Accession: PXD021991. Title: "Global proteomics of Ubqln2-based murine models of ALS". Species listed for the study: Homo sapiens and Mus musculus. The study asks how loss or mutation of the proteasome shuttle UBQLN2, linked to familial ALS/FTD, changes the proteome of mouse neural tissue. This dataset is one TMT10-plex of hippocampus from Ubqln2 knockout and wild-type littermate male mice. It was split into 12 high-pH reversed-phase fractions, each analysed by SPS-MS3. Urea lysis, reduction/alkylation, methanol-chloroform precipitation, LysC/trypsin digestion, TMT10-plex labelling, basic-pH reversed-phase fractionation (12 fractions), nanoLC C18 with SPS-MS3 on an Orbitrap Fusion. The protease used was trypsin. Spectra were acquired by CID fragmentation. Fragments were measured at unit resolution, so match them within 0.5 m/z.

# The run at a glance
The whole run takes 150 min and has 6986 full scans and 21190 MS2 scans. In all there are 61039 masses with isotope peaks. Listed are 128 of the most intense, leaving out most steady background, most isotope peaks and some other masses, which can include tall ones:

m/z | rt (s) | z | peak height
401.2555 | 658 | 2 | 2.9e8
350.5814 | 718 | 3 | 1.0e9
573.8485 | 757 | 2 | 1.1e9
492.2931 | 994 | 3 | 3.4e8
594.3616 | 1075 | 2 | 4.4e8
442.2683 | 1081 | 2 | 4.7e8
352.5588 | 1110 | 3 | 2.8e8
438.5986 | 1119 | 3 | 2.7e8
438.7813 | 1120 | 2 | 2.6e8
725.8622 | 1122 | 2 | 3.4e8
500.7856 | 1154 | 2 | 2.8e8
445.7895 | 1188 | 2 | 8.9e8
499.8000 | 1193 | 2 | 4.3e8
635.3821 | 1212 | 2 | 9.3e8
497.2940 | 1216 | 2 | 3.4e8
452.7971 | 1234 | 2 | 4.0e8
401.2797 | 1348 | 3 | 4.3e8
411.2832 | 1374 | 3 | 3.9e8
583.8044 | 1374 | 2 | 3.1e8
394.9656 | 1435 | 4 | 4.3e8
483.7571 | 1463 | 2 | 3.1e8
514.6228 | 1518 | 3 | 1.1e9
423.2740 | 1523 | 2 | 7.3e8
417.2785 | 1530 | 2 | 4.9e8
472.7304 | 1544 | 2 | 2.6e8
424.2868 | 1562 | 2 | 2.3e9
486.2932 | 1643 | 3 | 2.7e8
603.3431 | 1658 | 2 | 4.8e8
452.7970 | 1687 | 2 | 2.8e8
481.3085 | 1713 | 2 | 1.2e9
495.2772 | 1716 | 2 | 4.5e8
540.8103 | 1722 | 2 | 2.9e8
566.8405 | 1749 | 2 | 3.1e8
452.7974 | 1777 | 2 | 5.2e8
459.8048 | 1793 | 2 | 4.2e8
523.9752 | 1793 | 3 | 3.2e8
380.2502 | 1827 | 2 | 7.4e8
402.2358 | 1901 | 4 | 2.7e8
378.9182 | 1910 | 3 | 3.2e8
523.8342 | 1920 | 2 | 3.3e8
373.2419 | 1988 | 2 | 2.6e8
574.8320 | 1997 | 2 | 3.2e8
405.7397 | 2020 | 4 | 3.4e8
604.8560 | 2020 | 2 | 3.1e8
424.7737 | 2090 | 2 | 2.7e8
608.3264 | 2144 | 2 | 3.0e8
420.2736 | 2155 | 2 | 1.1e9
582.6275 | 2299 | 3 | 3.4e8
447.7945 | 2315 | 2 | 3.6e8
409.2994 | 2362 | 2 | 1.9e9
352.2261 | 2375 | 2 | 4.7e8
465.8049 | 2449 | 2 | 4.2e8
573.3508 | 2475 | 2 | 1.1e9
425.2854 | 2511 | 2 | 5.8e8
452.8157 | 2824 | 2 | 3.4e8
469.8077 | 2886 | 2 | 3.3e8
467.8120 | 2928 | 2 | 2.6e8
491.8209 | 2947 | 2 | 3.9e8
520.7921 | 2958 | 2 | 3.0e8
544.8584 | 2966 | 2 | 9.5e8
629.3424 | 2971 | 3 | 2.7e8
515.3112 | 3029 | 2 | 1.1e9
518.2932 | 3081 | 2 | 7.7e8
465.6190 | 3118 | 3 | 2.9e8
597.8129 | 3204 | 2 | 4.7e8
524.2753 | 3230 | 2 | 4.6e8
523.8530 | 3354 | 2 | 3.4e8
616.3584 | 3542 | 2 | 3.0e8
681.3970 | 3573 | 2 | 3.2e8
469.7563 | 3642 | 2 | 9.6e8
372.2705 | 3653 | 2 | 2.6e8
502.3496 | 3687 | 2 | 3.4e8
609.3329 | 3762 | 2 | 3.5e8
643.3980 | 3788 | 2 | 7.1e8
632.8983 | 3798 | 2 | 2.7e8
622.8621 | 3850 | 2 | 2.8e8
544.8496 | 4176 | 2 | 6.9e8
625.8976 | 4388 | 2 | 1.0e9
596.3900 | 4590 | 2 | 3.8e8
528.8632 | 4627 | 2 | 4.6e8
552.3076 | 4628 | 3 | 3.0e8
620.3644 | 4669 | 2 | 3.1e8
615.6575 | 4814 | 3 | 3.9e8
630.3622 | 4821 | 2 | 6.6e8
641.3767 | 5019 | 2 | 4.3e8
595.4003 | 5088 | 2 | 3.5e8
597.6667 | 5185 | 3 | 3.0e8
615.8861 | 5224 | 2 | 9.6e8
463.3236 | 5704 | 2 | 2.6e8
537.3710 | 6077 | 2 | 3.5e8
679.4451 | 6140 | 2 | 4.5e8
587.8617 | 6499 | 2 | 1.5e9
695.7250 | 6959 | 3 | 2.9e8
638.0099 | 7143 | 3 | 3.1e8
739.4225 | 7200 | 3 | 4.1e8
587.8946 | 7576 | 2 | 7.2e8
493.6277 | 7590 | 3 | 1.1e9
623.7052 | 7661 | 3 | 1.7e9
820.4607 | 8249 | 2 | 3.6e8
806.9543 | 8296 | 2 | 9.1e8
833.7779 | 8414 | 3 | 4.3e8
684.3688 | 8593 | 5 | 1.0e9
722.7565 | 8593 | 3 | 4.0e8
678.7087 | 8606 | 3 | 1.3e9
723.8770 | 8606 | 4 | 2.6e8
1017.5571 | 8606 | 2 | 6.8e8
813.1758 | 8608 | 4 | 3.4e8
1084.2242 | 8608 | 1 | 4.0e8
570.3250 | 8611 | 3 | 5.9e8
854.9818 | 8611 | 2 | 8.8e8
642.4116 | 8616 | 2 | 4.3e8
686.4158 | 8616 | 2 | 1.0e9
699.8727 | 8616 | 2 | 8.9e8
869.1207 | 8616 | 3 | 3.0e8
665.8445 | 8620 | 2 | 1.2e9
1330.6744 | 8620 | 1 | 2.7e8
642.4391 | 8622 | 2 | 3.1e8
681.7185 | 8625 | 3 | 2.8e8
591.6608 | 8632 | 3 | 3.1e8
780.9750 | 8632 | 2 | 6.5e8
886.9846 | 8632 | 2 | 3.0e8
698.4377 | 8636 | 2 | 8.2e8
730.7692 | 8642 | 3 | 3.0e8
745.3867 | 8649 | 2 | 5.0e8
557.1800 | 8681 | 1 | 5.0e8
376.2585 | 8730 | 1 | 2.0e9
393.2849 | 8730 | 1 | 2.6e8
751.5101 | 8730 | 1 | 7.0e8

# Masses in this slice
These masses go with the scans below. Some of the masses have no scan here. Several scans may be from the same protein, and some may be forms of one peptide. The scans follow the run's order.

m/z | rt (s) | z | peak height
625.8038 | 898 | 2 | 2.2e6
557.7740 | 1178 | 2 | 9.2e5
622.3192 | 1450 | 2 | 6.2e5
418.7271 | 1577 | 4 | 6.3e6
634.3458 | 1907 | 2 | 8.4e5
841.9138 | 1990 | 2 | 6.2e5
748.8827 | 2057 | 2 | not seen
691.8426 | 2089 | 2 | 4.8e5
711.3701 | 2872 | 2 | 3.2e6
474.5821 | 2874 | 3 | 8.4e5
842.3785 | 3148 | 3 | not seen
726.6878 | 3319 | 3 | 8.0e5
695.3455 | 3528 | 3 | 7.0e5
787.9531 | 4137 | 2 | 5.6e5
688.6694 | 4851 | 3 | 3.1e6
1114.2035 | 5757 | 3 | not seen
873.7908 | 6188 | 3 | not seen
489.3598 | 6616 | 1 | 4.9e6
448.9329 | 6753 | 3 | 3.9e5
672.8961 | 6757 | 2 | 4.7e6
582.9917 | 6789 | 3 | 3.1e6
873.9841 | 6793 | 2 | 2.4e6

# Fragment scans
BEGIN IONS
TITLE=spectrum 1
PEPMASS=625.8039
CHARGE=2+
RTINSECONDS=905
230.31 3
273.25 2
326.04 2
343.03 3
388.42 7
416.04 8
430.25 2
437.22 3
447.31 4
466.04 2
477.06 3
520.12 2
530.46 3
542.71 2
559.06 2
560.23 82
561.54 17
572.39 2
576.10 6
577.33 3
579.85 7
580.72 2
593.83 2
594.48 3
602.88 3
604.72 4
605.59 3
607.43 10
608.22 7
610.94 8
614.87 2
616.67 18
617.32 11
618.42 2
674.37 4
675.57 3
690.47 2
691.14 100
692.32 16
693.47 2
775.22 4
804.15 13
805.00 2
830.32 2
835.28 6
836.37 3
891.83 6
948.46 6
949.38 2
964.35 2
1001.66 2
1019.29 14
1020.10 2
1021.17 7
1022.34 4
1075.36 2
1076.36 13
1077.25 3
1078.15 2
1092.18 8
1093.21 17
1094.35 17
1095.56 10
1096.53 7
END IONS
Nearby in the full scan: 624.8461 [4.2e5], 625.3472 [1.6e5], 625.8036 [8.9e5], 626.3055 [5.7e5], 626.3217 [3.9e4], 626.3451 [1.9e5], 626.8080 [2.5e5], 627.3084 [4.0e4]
Peptide candidates:
1) [TMT6plex]-GEC[Carbamidomethyl]DISGAGR: firm, 99%
Source protein: Phospholipid phosphatase-related protein type 4 (Plppr4, Q7TME0)
Peak assignments: 343.03 = y4-NH3 | 416.04 = b2 | 560.23 = y6 | 576.10 = b3 | 616.67 = precursor-H2O++ | 691.14 = b4 | 692.32 = b4 M+1 | 804.15 = b5 | 805.00 = b5 M+1 | 835.28 = y8 | 836.37 = y8 M+1 | 1019.29 = b8 | 1020.10 = b8 M+1 | 1076.36 = b9 | 1077.25 = b9 M+1

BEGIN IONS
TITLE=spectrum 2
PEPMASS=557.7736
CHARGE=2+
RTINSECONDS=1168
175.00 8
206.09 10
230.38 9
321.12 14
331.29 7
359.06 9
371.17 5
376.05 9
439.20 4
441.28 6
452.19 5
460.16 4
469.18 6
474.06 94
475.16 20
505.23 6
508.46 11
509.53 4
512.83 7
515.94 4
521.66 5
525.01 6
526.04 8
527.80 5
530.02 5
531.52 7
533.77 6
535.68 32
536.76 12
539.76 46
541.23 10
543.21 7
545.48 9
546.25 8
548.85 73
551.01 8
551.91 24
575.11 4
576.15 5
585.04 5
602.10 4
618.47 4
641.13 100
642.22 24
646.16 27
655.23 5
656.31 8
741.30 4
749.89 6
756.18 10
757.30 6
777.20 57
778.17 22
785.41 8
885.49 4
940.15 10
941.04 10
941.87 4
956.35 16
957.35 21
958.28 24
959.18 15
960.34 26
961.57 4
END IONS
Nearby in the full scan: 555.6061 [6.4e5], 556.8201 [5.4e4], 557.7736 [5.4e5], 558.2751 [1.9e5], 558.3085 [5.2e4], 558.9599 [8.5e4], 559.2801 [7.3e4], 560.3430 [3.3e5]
Peptide candidates:
1) [TMT6plex]-EDTAMYR: good, 95%
Source protein: Polyphosphoinositide phosphatase (Fig4, Q91WF7)
Peak assignments: 175.00 = y1 | 321.12 = y5++ | 359.06 = b1 | 469.18 = y3 | 474.06 = b2 | 475.16 = b2 M+1 | 548.85 = precursor-H2O++ | 575.11 = b3 | 641.13 = y5 | 642.22 = y5 M+1 | 646.16 = b4 | 756.18 = y6 | 757.30 = y6 M+1 | 777.20 = b5 | 778.17 = b5 M+1 | 940.15 = b6

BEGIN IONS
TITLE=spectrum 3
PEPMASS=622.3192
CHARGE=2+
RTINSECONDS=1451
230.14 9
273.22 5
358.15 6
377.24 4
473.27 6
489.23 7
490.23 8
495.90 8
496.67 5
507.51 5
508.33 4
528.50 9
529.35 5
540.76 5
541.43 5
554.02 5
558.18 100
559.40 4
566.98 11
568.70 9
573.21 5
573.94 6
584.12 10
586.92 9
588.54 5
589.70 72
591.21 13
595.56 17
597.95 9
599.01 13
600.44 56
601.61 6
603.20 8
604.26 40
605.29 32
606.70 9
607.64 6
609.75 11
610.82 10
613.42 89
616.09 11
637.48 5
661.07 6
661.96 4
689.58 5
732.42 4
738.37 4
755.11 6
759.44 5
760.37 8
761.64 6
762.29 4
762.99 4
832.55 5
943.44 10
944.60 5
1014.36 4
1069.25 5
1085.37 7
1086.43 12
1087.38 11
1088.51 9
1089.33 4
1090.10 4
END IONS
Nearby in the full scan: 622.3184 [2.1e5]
Peptide candidates:
1) [TMT6plex]-AGMTATYGSR: good, 90%
Source protein: Plakophilin-2 (Pkp2, Q9CQ73)
Peak assignments: 273.22 = a1 | 358.15 = b2 | 489.23 = b3 | 613.42 = precursor-H2O++ | 738.37 = y7-NH3 | 762.29 = b6 | 943.44 = y9 | 944.60 = y9 M+1

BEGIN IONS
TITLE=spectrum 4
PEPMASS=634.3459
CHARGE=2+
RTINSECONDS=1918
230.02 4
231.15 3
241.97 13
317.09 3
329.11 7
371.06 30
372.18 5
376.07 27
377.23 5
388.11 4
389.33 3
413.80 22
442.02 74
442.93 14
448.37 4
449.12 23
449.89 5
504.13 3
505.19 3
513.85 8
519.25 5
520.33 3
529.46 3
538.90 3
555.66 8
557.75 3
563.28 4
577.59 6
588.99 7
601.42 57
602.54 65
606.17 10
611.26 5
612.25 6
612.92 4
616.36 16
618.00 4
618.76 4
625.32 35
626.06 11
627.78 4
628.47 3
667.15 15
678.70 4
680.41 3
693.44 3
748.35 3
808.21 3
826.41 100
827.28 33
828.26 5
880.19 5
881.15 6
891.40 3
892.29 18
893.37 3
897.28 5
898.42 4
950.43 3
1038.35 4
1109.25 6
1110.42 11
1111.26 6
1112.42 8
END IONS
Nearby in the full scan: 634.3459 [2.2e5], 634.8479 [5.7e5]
Peptide candidates:
1) [Acetyl]-AGAEAPQPQK[TMT6plex]: firm, 99%
Source protein: tRNA (guanine-N(7)-)-methyltransferase (Mettl1, Q9Z120)
Peak assignments: 241.97 = b3 | 371.06 = b4 | 372.18 = b4 M+1 | 376.07 = y1 | 377.23 = y1 M+1 | 413.80 = y5++ | 442.02 = b5 | 442.93 = b5 M+1 | 449.12 = y6++ | 504.13 = y2 | 513.85 = y7++ | 601.42 = y3 | 625.32 = precursor-H2O++ | 626.06 = precursor-NH3++ | 667.15 = b7 | 826.41 = y5 | 827.28 = y5 M+1 | 892.29 = b9 | 893.37 = b9 M+1

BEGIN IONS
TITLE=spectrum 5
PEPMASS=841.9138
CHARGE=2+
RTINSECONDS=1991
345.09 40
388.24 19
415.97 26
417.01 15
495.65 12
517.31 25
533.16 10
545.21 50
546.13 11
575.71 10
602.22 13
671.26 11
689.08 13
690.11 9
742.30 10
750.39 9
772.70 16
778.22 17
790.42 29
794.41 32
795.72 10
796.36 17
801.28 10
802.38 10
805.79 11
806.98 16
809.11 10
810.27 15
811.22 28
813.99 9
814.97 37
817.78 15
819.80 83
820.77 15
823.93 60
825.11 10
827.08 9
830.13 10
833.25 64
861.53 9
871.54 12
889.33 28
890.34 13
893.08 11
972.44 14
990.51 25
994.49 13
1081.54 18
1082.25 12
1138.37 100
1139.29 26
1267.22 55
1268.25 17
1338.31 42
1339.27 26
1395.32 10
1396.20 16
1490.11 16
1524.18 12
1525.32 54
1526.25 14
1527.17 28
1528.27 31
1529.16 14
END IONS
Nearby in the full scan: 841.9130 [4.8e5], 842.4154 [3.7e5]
Peptide candidates:
1) [TMT6plex]-N[Deamidated]AEGSTVTC[Carbamidomethyl]TGSIR: firm, 99%
Source protein: Phospholipid phosphatase-related protein type 4 (Plppr4, Q7TME0)
Peak assignments: 345.09 = b1 | 388.24 = a2 | 415.97 = b2 | 517.31 = a3 | 533.16 = y5 | 545.21 = b3 | 546.13 = b3 M+1 | 602.22 = b4 | 671.26 = b5-H2O | 689.08 = b5 | 790.42 = b6 | 794.41 = y7 | 889.33 = b7 | 890.34 = b7 M+1 | 972.44 = b8-H2O | 990.51 = b8 | 994.49 = y9 | 1081.54 = y10 | 1138.37 = y11 | 1139.29 = y11 M+1 | 1267.22 = y12 | 1268.25 = y12 M+1 | 1338.31 = y13 | 1339.27 = y13 M+1

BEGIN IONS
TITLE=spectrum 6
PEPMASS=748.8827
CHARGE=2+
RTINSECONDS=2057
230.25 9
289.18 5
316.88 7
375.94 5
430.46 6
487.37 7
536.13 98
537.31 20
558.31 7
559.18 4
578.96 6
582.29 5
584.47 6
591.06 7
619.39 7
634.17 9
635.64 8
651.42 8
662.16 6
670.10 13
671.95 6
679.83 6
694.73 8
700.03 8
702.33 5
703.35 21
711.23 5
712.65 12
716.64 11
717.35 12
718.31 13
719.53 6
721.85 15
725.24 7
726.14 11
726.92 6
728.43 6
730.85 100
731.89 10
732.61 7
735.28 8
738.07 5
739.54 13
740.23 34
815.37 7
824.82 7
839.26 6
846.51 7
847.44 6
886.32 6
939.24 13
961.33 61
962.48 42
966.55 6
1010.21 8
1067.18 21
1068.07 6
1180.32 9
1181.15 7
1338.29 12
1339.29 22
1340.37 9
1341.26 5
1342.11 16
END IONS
Peptide candidates:
1) [TMT6plex]-SLGAC[Carbamidomethyl]QDC[Carbamidomethyl]K[TMT6plex]: firm, 99%
Source protein: Ubiquitin carboxyl-terminal hydrolase 33 (Usp33, Q8R5K2)
Peak assignments: 289.18 = a1 | 316.88 = b1 | 375.94 = y1 | 536.13 = y2 | 537.31 = y2 M+1 | 558.31 = b4 | 634.17 = y3-NH3 | 718.31 = b5 | 739.54 = precursor-H2O++ | 939.24 = y5 | 961.33 = b7 | 962.48 = b7 M+1 | 1010.21 = y6 | 1067.18 = y7 | 1068.07 = y7 M+1 | 1180.32 = y8 | 1181.15 = y8 M+1

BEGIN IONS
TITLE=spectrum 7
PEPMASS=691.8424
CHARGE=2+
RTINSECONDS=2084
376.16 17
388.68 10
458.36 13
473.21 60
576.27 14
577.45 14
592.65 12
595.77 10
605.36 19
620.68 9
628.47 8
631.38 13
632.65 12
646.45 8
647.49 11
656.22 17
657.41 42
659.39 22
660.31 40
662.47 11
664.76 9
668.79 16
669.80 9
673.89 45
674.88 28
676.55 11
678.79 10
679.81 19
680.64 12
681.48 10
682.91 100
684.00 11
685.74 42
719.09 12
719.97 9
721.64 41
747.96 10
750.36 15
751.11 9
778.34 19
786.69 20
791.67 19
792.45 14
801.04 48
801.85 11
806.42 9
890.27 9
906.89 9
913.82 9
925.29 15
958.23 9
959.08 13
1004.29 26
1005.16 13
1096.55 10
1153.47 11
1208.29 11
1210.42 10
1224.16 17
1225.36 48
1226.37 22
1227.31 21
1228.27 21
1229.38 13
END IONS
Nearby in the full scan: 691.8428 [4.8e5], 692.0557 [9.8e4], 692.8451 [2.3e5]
Peptide candidates:
1) [TMT6plex]-GGNFGGGGGNFGR: firm, 99%
Source protein: Heterogeneous nuclear ribonucleoprotein A3 (Hnrnpa3, Q8BG05)
Peak assignments: 458.36 = b3 | 605.36 = b4 | 662.47 = b5 | 682.91 = precursor-H2O++ | 721.64 = y8 | 778.34 = y9 | 890.27 = b9 | 925.29 = y10 | 1004.29 = b10 | 1005.16 = b10 M+1 | 1096.55 = y12

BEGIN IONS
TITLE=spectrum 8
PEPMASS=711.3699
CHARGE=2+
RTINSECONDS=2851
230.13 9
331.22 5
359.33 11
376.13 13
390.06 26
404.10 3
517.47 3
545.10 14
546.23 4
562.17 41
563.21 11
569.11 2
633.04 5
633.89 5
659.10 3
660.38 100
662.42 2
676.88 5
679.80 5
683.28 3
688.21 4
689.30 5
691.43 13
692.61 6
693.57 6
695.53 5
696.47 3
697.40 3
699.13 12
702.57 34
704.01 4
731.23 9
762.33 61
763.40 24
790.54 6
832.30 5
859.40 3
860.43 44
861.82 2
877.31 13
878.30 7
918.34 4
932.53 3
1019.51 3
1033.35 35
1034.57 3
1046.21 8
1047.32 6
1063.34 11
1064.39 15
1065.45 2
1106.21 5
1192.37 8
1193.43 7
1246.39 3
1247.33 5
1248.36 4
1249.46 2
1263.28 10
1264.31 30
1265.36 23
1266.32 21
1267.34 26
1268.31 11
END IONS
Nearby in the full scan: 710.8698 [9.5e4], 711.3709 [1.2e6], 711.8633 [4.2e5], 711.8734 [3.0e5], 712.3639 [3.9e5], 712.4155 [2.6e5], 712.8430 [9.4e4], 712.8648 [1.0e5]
Peptide candidates:
1) [TMT6plex]-EGEDAEWK[TMT6plex]: firm, 99%
Source protein: Electroneutral sodium bicarbonate exchanger 1 (Slc4a8, Q8JZR6)
Peak assignments: 331.22 = a1 | 359.33 = b1 or y1-NH3 | 376.13 = y1 | 545.10 = b3 | 546.23 = b3 M+1 | 562.17 = y2 | 563.21 = y2 M+1 | 660.38 = b4 | 691.43 = y3 | 692.61 = y3 M+1 | 702.57 = precursor-H2O++ | 731.23 = b5 | 762.33 = y4 | 763.40 = y4 M+1 | 832.30 = a6 | 859.40 = y5-H2O | 860.43 = b6 | 877.31 = y5 | 878.30 = y5 M+1 | 1046.21 = b7 | 1047.32 = b7 M+1 | 1063.34 = y7

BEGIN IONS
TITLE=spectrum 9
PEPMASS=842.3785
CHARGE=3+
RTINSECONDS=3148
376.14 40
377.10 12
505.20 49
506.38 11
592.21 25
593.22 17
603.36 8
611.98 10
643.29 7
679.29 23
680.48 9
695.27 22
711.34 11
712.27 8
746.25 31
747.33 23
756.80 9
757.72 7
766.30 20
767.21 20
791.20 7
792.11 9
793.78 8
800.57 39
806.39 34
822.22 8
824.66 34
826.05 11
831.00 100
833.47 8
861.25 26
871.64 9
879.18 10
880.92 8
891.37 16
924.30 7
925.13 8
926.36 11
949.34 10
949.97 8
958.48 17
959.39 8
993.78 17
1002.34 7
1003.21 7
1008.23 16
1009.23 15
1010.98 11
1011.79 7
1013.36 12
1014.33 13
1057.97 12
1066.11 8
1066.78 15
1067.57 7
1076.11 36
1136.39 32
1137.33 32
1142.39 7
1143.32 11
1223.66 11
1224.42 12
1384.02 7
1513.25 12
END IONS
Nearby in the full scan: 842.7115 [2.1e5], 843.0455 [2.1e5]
Peptide candidates:
1) [TMT6plex]-SQSDVDFQSC[Carbamidomethyl]ESC[Carbamidomethyl]SSSEK[TMT6plex]: firm, 99%
Source protein: Ubiquitin carboxyl-terminal hydrolase 33 (Usp33, Q8R5K2)
Peak assignments: 376.14 = y1 | 377.10 = y1 M+1 | 505.20 = y2 | 506.38 = y2 M+1 | 592.21 = y3 | 603.36 = b9-H2O++ | 679.29 = y4 | 680.48 = y4 M+1 | 695.27 = y10++ | 746.25 = b5 | 756.80 = b11++ | 766.30 = y5 | 791.20 = b12-H2O++ | 800.57 = b12++ | 861.25 = b6 | 924.30 = b14++ | 926.36 = y6 | 958.48 = b15-H2O++ | 1008.23 = b7 | 1010.98 = b16++ | 1013.36 = y7 | 1136.39 = b8 | 1142.39 = y8

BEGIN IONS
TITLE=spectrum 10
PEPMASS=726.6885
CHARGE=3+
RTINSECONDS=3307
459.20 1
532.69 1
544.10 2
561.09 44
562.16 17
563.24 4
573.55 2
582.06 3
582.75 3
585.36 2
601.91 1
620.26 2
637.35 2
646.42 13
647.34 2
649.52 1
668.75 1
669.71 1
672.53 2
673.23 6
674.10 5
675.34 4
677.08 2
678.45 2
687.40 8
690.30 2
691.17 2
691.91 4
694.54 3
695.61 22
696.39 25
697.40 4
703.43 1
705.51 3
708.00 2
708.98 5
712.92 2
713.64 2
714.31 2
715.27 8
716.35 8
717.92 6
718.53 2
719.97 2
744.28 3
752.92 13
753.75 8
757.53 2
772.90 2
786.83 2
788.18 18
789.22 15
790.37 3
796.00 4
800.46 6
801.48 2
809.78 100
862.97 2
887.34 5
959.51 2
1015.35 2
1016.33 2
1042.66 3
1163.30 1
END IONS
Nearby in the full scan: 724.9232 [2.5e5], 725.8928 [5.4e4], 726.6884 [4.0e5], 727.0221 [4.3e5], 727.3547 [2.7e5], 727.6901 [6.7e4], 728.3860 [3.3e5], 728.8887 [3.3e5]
Peptide candidates:
1) [TMT6plex]-SSSEAGDGSGVGAVGGIPSDSR: good, 90%
Source protein: Tyrosine-protein kinase receptor TYRO3 (Tyro3, P55144)
Peak assignments: 544.10 = y5-NH3 | 561.09 = y5 | 562.16 = y5 M+1 | 646.42 = b13++ | 673.23 = b5-H2O | 695.61 = b14++ | 752.92 = b16++ | 788.18 = y8 | 809.78 = b17++ | 887.34 = y9 | 1015.35 = y11

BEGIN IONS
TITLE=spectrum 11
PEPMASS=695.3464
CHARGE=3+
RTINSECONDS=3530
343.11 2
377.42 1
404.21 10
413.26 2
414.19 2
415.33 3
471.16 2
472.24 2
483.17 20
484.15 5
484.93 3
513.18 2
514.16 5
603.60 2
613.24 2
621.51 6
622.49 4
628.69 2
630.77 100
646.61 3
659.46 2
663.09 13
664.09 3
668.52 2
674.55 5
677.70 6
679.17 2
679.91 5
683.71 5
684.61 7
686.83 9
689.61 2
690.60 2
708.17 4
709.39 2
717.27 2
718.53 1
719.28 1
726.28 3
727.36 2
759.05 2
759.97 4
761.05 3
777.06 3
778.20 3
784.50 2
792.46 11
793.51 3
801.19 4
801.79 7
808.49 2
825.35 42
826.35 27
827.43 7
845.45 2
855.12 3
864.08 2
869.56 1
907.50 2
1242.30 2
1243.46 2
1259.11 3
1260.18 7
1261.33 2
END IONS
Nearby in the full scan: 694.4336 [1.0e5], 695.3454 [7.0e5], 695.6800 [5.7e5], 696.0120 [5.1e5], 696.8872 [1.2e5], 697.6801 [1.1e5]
Peptide candidates:
1) [TMT6plex]-IQPGTVPGC[Carbamidomethyl]NNSM[Oxidation]PGGPR: good, 90%
Source protein: Phospholipid phosphatase-related protein type 4 (Plppr4, Q7TME0)
Peak assignments: 343.11 = b1 | 404.21 = b6-H2O++ | 483.17 = y5 | 484.15 = y5 M+1 | 679.91 = y13++ | 726.28 = b5 | 792.46 = b13-H2O++ | 825.35 = b6 | 826.35 = b6 M+1

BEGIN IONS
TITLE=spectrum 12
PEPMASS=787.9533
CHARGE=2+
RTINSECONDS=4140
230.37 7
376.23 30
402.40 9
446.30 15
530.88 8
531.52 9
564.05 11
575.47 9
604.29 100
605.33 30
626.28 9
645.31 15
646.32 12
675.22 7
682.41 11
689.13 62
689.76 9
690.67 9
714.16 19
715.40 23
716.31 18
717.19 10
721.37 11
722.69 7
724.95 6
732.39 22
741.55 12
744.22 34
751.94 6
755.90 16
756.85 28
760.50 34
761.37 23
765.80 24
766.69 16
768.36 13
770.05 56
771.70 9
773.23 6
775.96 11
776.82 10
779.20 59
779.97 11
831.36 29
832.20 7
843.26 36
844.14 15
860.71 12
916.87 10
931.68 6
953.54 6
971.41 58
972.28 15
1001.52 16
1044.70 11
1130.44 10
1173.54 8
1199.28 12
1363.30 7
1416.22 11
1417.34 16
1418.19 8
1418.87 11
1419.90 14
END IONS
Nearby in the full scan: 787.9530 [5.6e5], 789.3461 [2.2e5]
Peptide candidates:
1) [TMT6plex]-ATENVVQPMK[TMT6plex]: firm, 99%
Source protein: Polyphosphoinositide phosphatase (Fig4, Q91WF7)
Peak assignments: 376.23 = y1 | 604.29 = y3 | 605.33 = y3 M+1 | 645.31 = b4 | 715.40 = y4-NH3 | 732.39 = y4 | 744.22 = b5 | 779.20 = precursor-H2O++ | 831.36 = y5 | 832.20 = y5 M+1 | 843.26 = b6 | 844.14 = b6 M+1 | 953.54 = b7-H2O | 971.41 = b7 | 972.28 = b7 M+1 | 1173.54 = y8

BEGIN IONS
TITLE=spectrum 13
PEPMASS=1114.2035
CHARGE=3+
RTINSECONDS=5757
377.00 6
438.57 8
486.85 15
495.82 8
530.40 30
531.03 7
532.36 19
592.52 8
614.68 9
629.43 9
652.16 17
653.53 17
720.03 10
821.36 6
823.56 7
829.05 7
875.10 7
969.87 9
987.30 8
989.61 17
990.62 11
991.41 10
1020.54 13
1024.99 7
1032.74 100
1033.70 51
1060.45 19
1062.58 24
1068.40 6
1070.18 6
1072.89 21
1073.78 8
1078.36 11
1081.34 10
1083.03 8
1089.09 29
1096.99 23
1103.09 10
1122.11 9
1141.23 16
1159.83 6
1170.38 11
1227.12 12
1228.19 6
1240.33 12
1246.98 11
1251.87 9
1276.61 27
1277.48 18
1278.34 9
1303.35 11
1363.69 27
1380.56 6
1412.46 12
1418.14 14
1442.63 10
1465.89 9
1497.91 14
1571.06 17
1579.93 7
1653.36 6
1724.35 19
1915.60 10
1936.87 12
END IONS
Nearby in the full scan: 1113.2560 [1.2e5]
Peptide candidates:
1) [TMT6plex]-ATNLAGETESVSDC[Carbamidomethyl]ADNVSEAPATSEQK[TMT6plex] as its M+1 isotope: good, 90%
Source protein: Lipopolysaccharide-responsive and beige-like anchor protein (Lrba, Q9ESE1)
Peak assignments: 531.03 = y8++ | 629.43 = b4 | 821.36 = y5 | 987.30 = b8 | 989.61 = y7 | 990.62 = y7 M+1 | 1032.74 = b18++ | 1060.45 = y8 | 1276.61 = y10 | 1277.48 = y10 M+1 | 1412.46 = y25++

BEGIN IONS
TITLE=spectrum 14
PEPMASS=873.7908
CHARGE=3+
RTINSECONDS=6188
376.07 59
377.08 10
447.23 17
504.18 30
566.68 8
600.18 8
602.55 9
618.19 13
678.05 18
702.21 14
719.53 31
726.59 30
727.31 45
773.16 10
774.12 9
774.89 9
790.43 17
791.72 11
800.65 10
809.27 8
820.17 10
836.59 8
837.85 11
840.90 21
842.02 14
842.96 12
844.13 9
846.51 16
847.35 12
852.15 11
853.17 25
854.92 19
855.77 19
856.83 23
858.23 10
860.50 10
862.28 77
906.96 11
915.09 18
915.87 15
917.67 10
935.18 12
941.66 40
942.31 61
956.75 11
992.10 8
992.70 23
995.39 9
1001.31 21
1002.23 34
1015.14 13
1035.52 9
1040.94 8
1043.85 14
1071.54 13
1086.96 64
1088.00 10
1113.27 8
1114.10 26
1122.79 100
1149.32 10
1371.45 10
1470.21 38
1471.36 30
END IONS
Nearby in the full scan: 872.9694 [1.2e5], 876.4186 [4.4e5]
Peptide candidates:
1) [TMT6plex]-ENQELLDQATVEETATNGAK[TMT6plex]: firm, 99%
Source protein: Lipopolysaccharide-responsive and beige-like anchor protein (Lrba, Q9ESE1)
Peak assignments: 376.07 = y1 | 377.08 = y1 M+1 | 447.23 = y2 | 504.18 = y3 | 618.19 = y4 | 719.53 = y5 | 774.89 = y13++ | 790.43 = y6 | 800.65 = b12++ | 1071.54 = b7 | 1086.96 = b18++ | 1122.79 = b19++ | 1149.32 = y9 | 1371.45 = b10

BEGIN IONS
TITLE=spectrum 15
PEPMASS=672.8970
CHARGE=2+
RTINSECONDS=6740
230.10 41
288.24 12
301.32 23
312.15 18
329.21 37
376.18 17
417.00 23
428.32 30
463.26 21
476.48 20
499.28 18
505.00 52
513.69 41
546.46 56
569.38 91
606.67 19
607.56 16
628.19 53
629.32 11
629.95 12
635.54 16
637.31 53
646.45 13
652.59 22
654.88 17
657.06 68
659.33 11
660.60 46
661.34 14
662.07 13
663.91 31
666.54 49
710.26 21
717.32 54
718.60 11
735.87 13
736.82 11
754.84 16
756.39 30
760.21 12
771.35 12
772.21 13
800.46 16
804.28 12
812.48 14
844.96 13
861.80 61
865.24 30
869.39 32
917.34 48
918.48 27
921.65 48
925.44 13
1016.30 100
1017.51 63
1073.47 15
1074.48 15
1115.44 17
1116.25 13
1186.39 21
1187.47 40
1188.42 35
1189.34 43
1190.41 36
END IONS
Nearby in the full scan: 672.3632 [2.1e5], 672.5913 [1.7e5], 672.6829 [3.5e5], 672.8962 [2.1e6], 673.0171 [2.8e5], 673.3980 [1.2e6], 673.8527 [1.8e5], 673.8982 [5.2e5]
Peptide candidates:
1) [TMT6plex]-VVAEQLFGPR: firm, 99%
Source protein: Retinaldehyde-binding protein 1 (Rlbp1, Q9Z275)
Peak assignments: 329.21 = y3 or b1 | 428.32 = b2 | 499.28 = b3 | 628.19 = b4 | 629.32 = b4 M+1 | 663.91 = precursor-H2O++ | 717.32 = y6 | 756.39 = b5 | 869.39 = b6 | 917.34 = y8 | 918.48 = y8 M+1 | 1016.30 = y9 | 1073.47 = b8

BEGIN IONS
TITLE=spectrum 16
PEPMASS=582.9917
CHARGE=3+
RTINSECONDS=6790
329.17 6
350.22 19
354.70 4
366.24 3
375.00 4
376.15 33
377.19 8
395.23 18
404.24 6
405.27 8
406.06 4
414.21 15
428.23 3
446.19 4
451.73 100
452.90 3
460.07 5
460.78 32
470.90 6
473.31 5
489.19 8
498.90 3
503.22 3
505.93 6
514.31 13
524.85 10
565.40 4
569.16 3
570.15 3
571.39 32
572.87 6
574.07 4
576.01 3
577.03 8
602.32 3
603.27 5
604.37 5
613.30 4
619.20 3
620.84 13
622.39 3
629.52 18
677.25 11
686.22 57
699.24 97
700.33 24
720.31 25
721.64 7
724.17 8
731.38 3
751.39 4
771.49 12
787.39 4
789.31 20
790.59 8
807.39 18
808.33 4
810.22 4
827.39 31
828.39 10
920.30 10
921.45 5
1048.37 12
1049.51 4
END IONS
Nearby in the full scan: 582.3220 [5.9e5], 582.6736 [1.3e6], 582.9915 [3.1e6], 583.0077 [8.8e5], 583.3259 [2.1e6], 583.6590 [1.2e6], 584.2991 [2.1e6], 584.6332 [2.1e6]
Peptide candidates:
1) [TMT6plex]-DLYVSIQPVQEAR: firm, 99%
Source protein: RNA 3'-terminal phosphate cyclase (RtcA, Q9D7H3)
Peak assignments: 350.22 = y6++ | 375.00 = y3 | 414.21 = y7++ | 451.73 = b6-H2O++ | 460.78 = b6++ | 470.90 = y8++ | 503.22 = y4 | 514.31 = y9++ | 524.85 = b7++ | 577.03 = precursor-H2O+++ | 602.32 = y5 | 603.27 = b3-H2O | 699.24 = y6 | 700.33 = y6 M+1 | 720.31 = b4 | 751.39 = b11++ | 789.31 = b5-H2O | 807.39 = b5 | 808.33 = b5 M+1 | 827.39 = y7 | 828.39 = y7 M+1 | 920.30 = b6 | 921.45 = b6 M+1 | 1048.37 = b7 | 1049.51 = b7 M+1

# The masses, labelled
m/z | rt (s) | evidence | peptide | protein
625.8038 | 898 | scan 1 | [TMT6plex]-GEC[Carbamidomethyl]DISGAGR | Plppr4
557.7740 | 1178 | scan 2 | [TMT6plex]-EDTAMYR | Fig4
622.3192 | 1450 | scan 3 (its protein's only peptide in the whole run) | [TMT6plex]-AGMTATYGSR | Pkp2 (rests on one peptide)
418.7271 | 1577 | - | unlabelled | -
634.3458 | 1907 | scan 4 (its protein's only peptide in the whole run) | [Acetyl]-AGAEAPQPQK[TMT6plex] | Mettl1 (rests on one peptide)
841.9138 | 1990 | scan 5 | [TMT6plex]-N[Deamidated]AEGSTVTC[Carbamidomethyl]TGSIR | Plppr4
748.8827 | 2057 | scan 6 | [TMT6plex]-SLGAC[Carbamidomethyl]QDC[Carbamidomethyl]K[TMT6plex] | Usp33
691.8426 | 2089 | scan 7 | [TMT6plex]-GGNFGGGGGNFGR | Hnrnpa3
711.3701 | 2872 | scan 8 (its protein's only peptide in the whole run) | [TMT6plex]-EGEDAEWK[TMT6plex] | Slc4a8 (rests on one peptide)
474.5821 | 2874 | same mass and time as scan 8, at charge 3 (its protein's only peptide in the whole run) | [TMT6plex]-EGEDAEWK[TMT6plex] | Slc4a8 (rests on one peptide)
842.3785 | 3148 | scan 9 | [TMT6plex]-SQSDVDFQSC[Carbamidomethyl]ESC[Carbamidomethyl]SSSEK[TMT6plex] | Usp33
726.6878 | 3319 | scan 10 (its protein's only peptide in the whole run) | [TMT6plex]-SSSEAGDGSGVGAVGGIPSDSR | Tyro3 (rests on one peptide)
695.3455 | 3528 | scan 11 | [TMT6plex]-IQPGTVPGC[Carbamidomethyl]NNSM[Oxidation]PGGPR | Plppr4
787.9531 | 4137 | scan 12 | [TMT6plex]-ATENVVQPMK[TMT6plex] | Fig4
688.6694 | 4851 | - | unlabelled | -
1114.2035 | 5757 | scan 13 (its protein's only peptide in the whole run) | [TMT6plex]-ATNLAGETESVSDC[Carbamidomethyl]ADNVSEAPATSEQK[TMT6plex] as its M+1 isotope | Lrba (rests on one peptide)
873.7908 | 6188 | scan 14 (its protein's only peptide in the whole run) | [TMT6plex]-ENQELLDQATVEETATNGAK[TMT6plex] | Lrba (rests on one peptide)
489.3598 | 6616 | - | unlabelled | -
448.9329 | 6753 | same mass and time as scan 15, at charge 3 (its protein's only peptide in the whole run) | [TMT6plex]-VVAEQLFGPR | Rlbp1 (rests on one peptide)
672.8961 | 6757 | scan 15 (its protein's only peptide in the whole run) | [TMT6plex]-VVAEQLFGPR | Rlbp1 (rests on one peptide)
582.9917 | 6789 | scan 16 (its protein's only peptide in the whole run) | [TMT6plex]-DLYVSIQPVQEAR | RtcA (rests on one peptide)
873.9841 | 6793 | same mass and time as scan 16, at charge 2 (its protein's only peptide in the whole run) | [TMT6plex]-DLYVSIQPVQEAR | RtcA (rests on one peptide)

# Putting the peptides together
- Scans 1, 5 and 11: 3 peptides of Phospholipid phosphatase-related protein type 4 (Plppr4, Q7TME0). These scans cover residues 11-20, 506-523 and 597-610 of its 766 residues.
- Scans 2 and 12: 2 peptides of Polyphosphoinositide phosphatase (Fig4, Q91WF7). These scans cover residues 790-799 and 893-899 of its 907 residues.
- Scans 6 and 9: 2 peptides of Ubiquitin carboxyl-terminal hydrolase 33 (Usp33, Q8R5K2). These scans cover residues 26-34 and 281-298 of its 909 residues.
- Scans 13 and 14: 2 peptides of Lipopolysaccharide-responsive and beige-like anchor protein (Lrba, Q9ESE1). These scans cover residues 1024-1043 and 1210-1237 of its 2856 residues.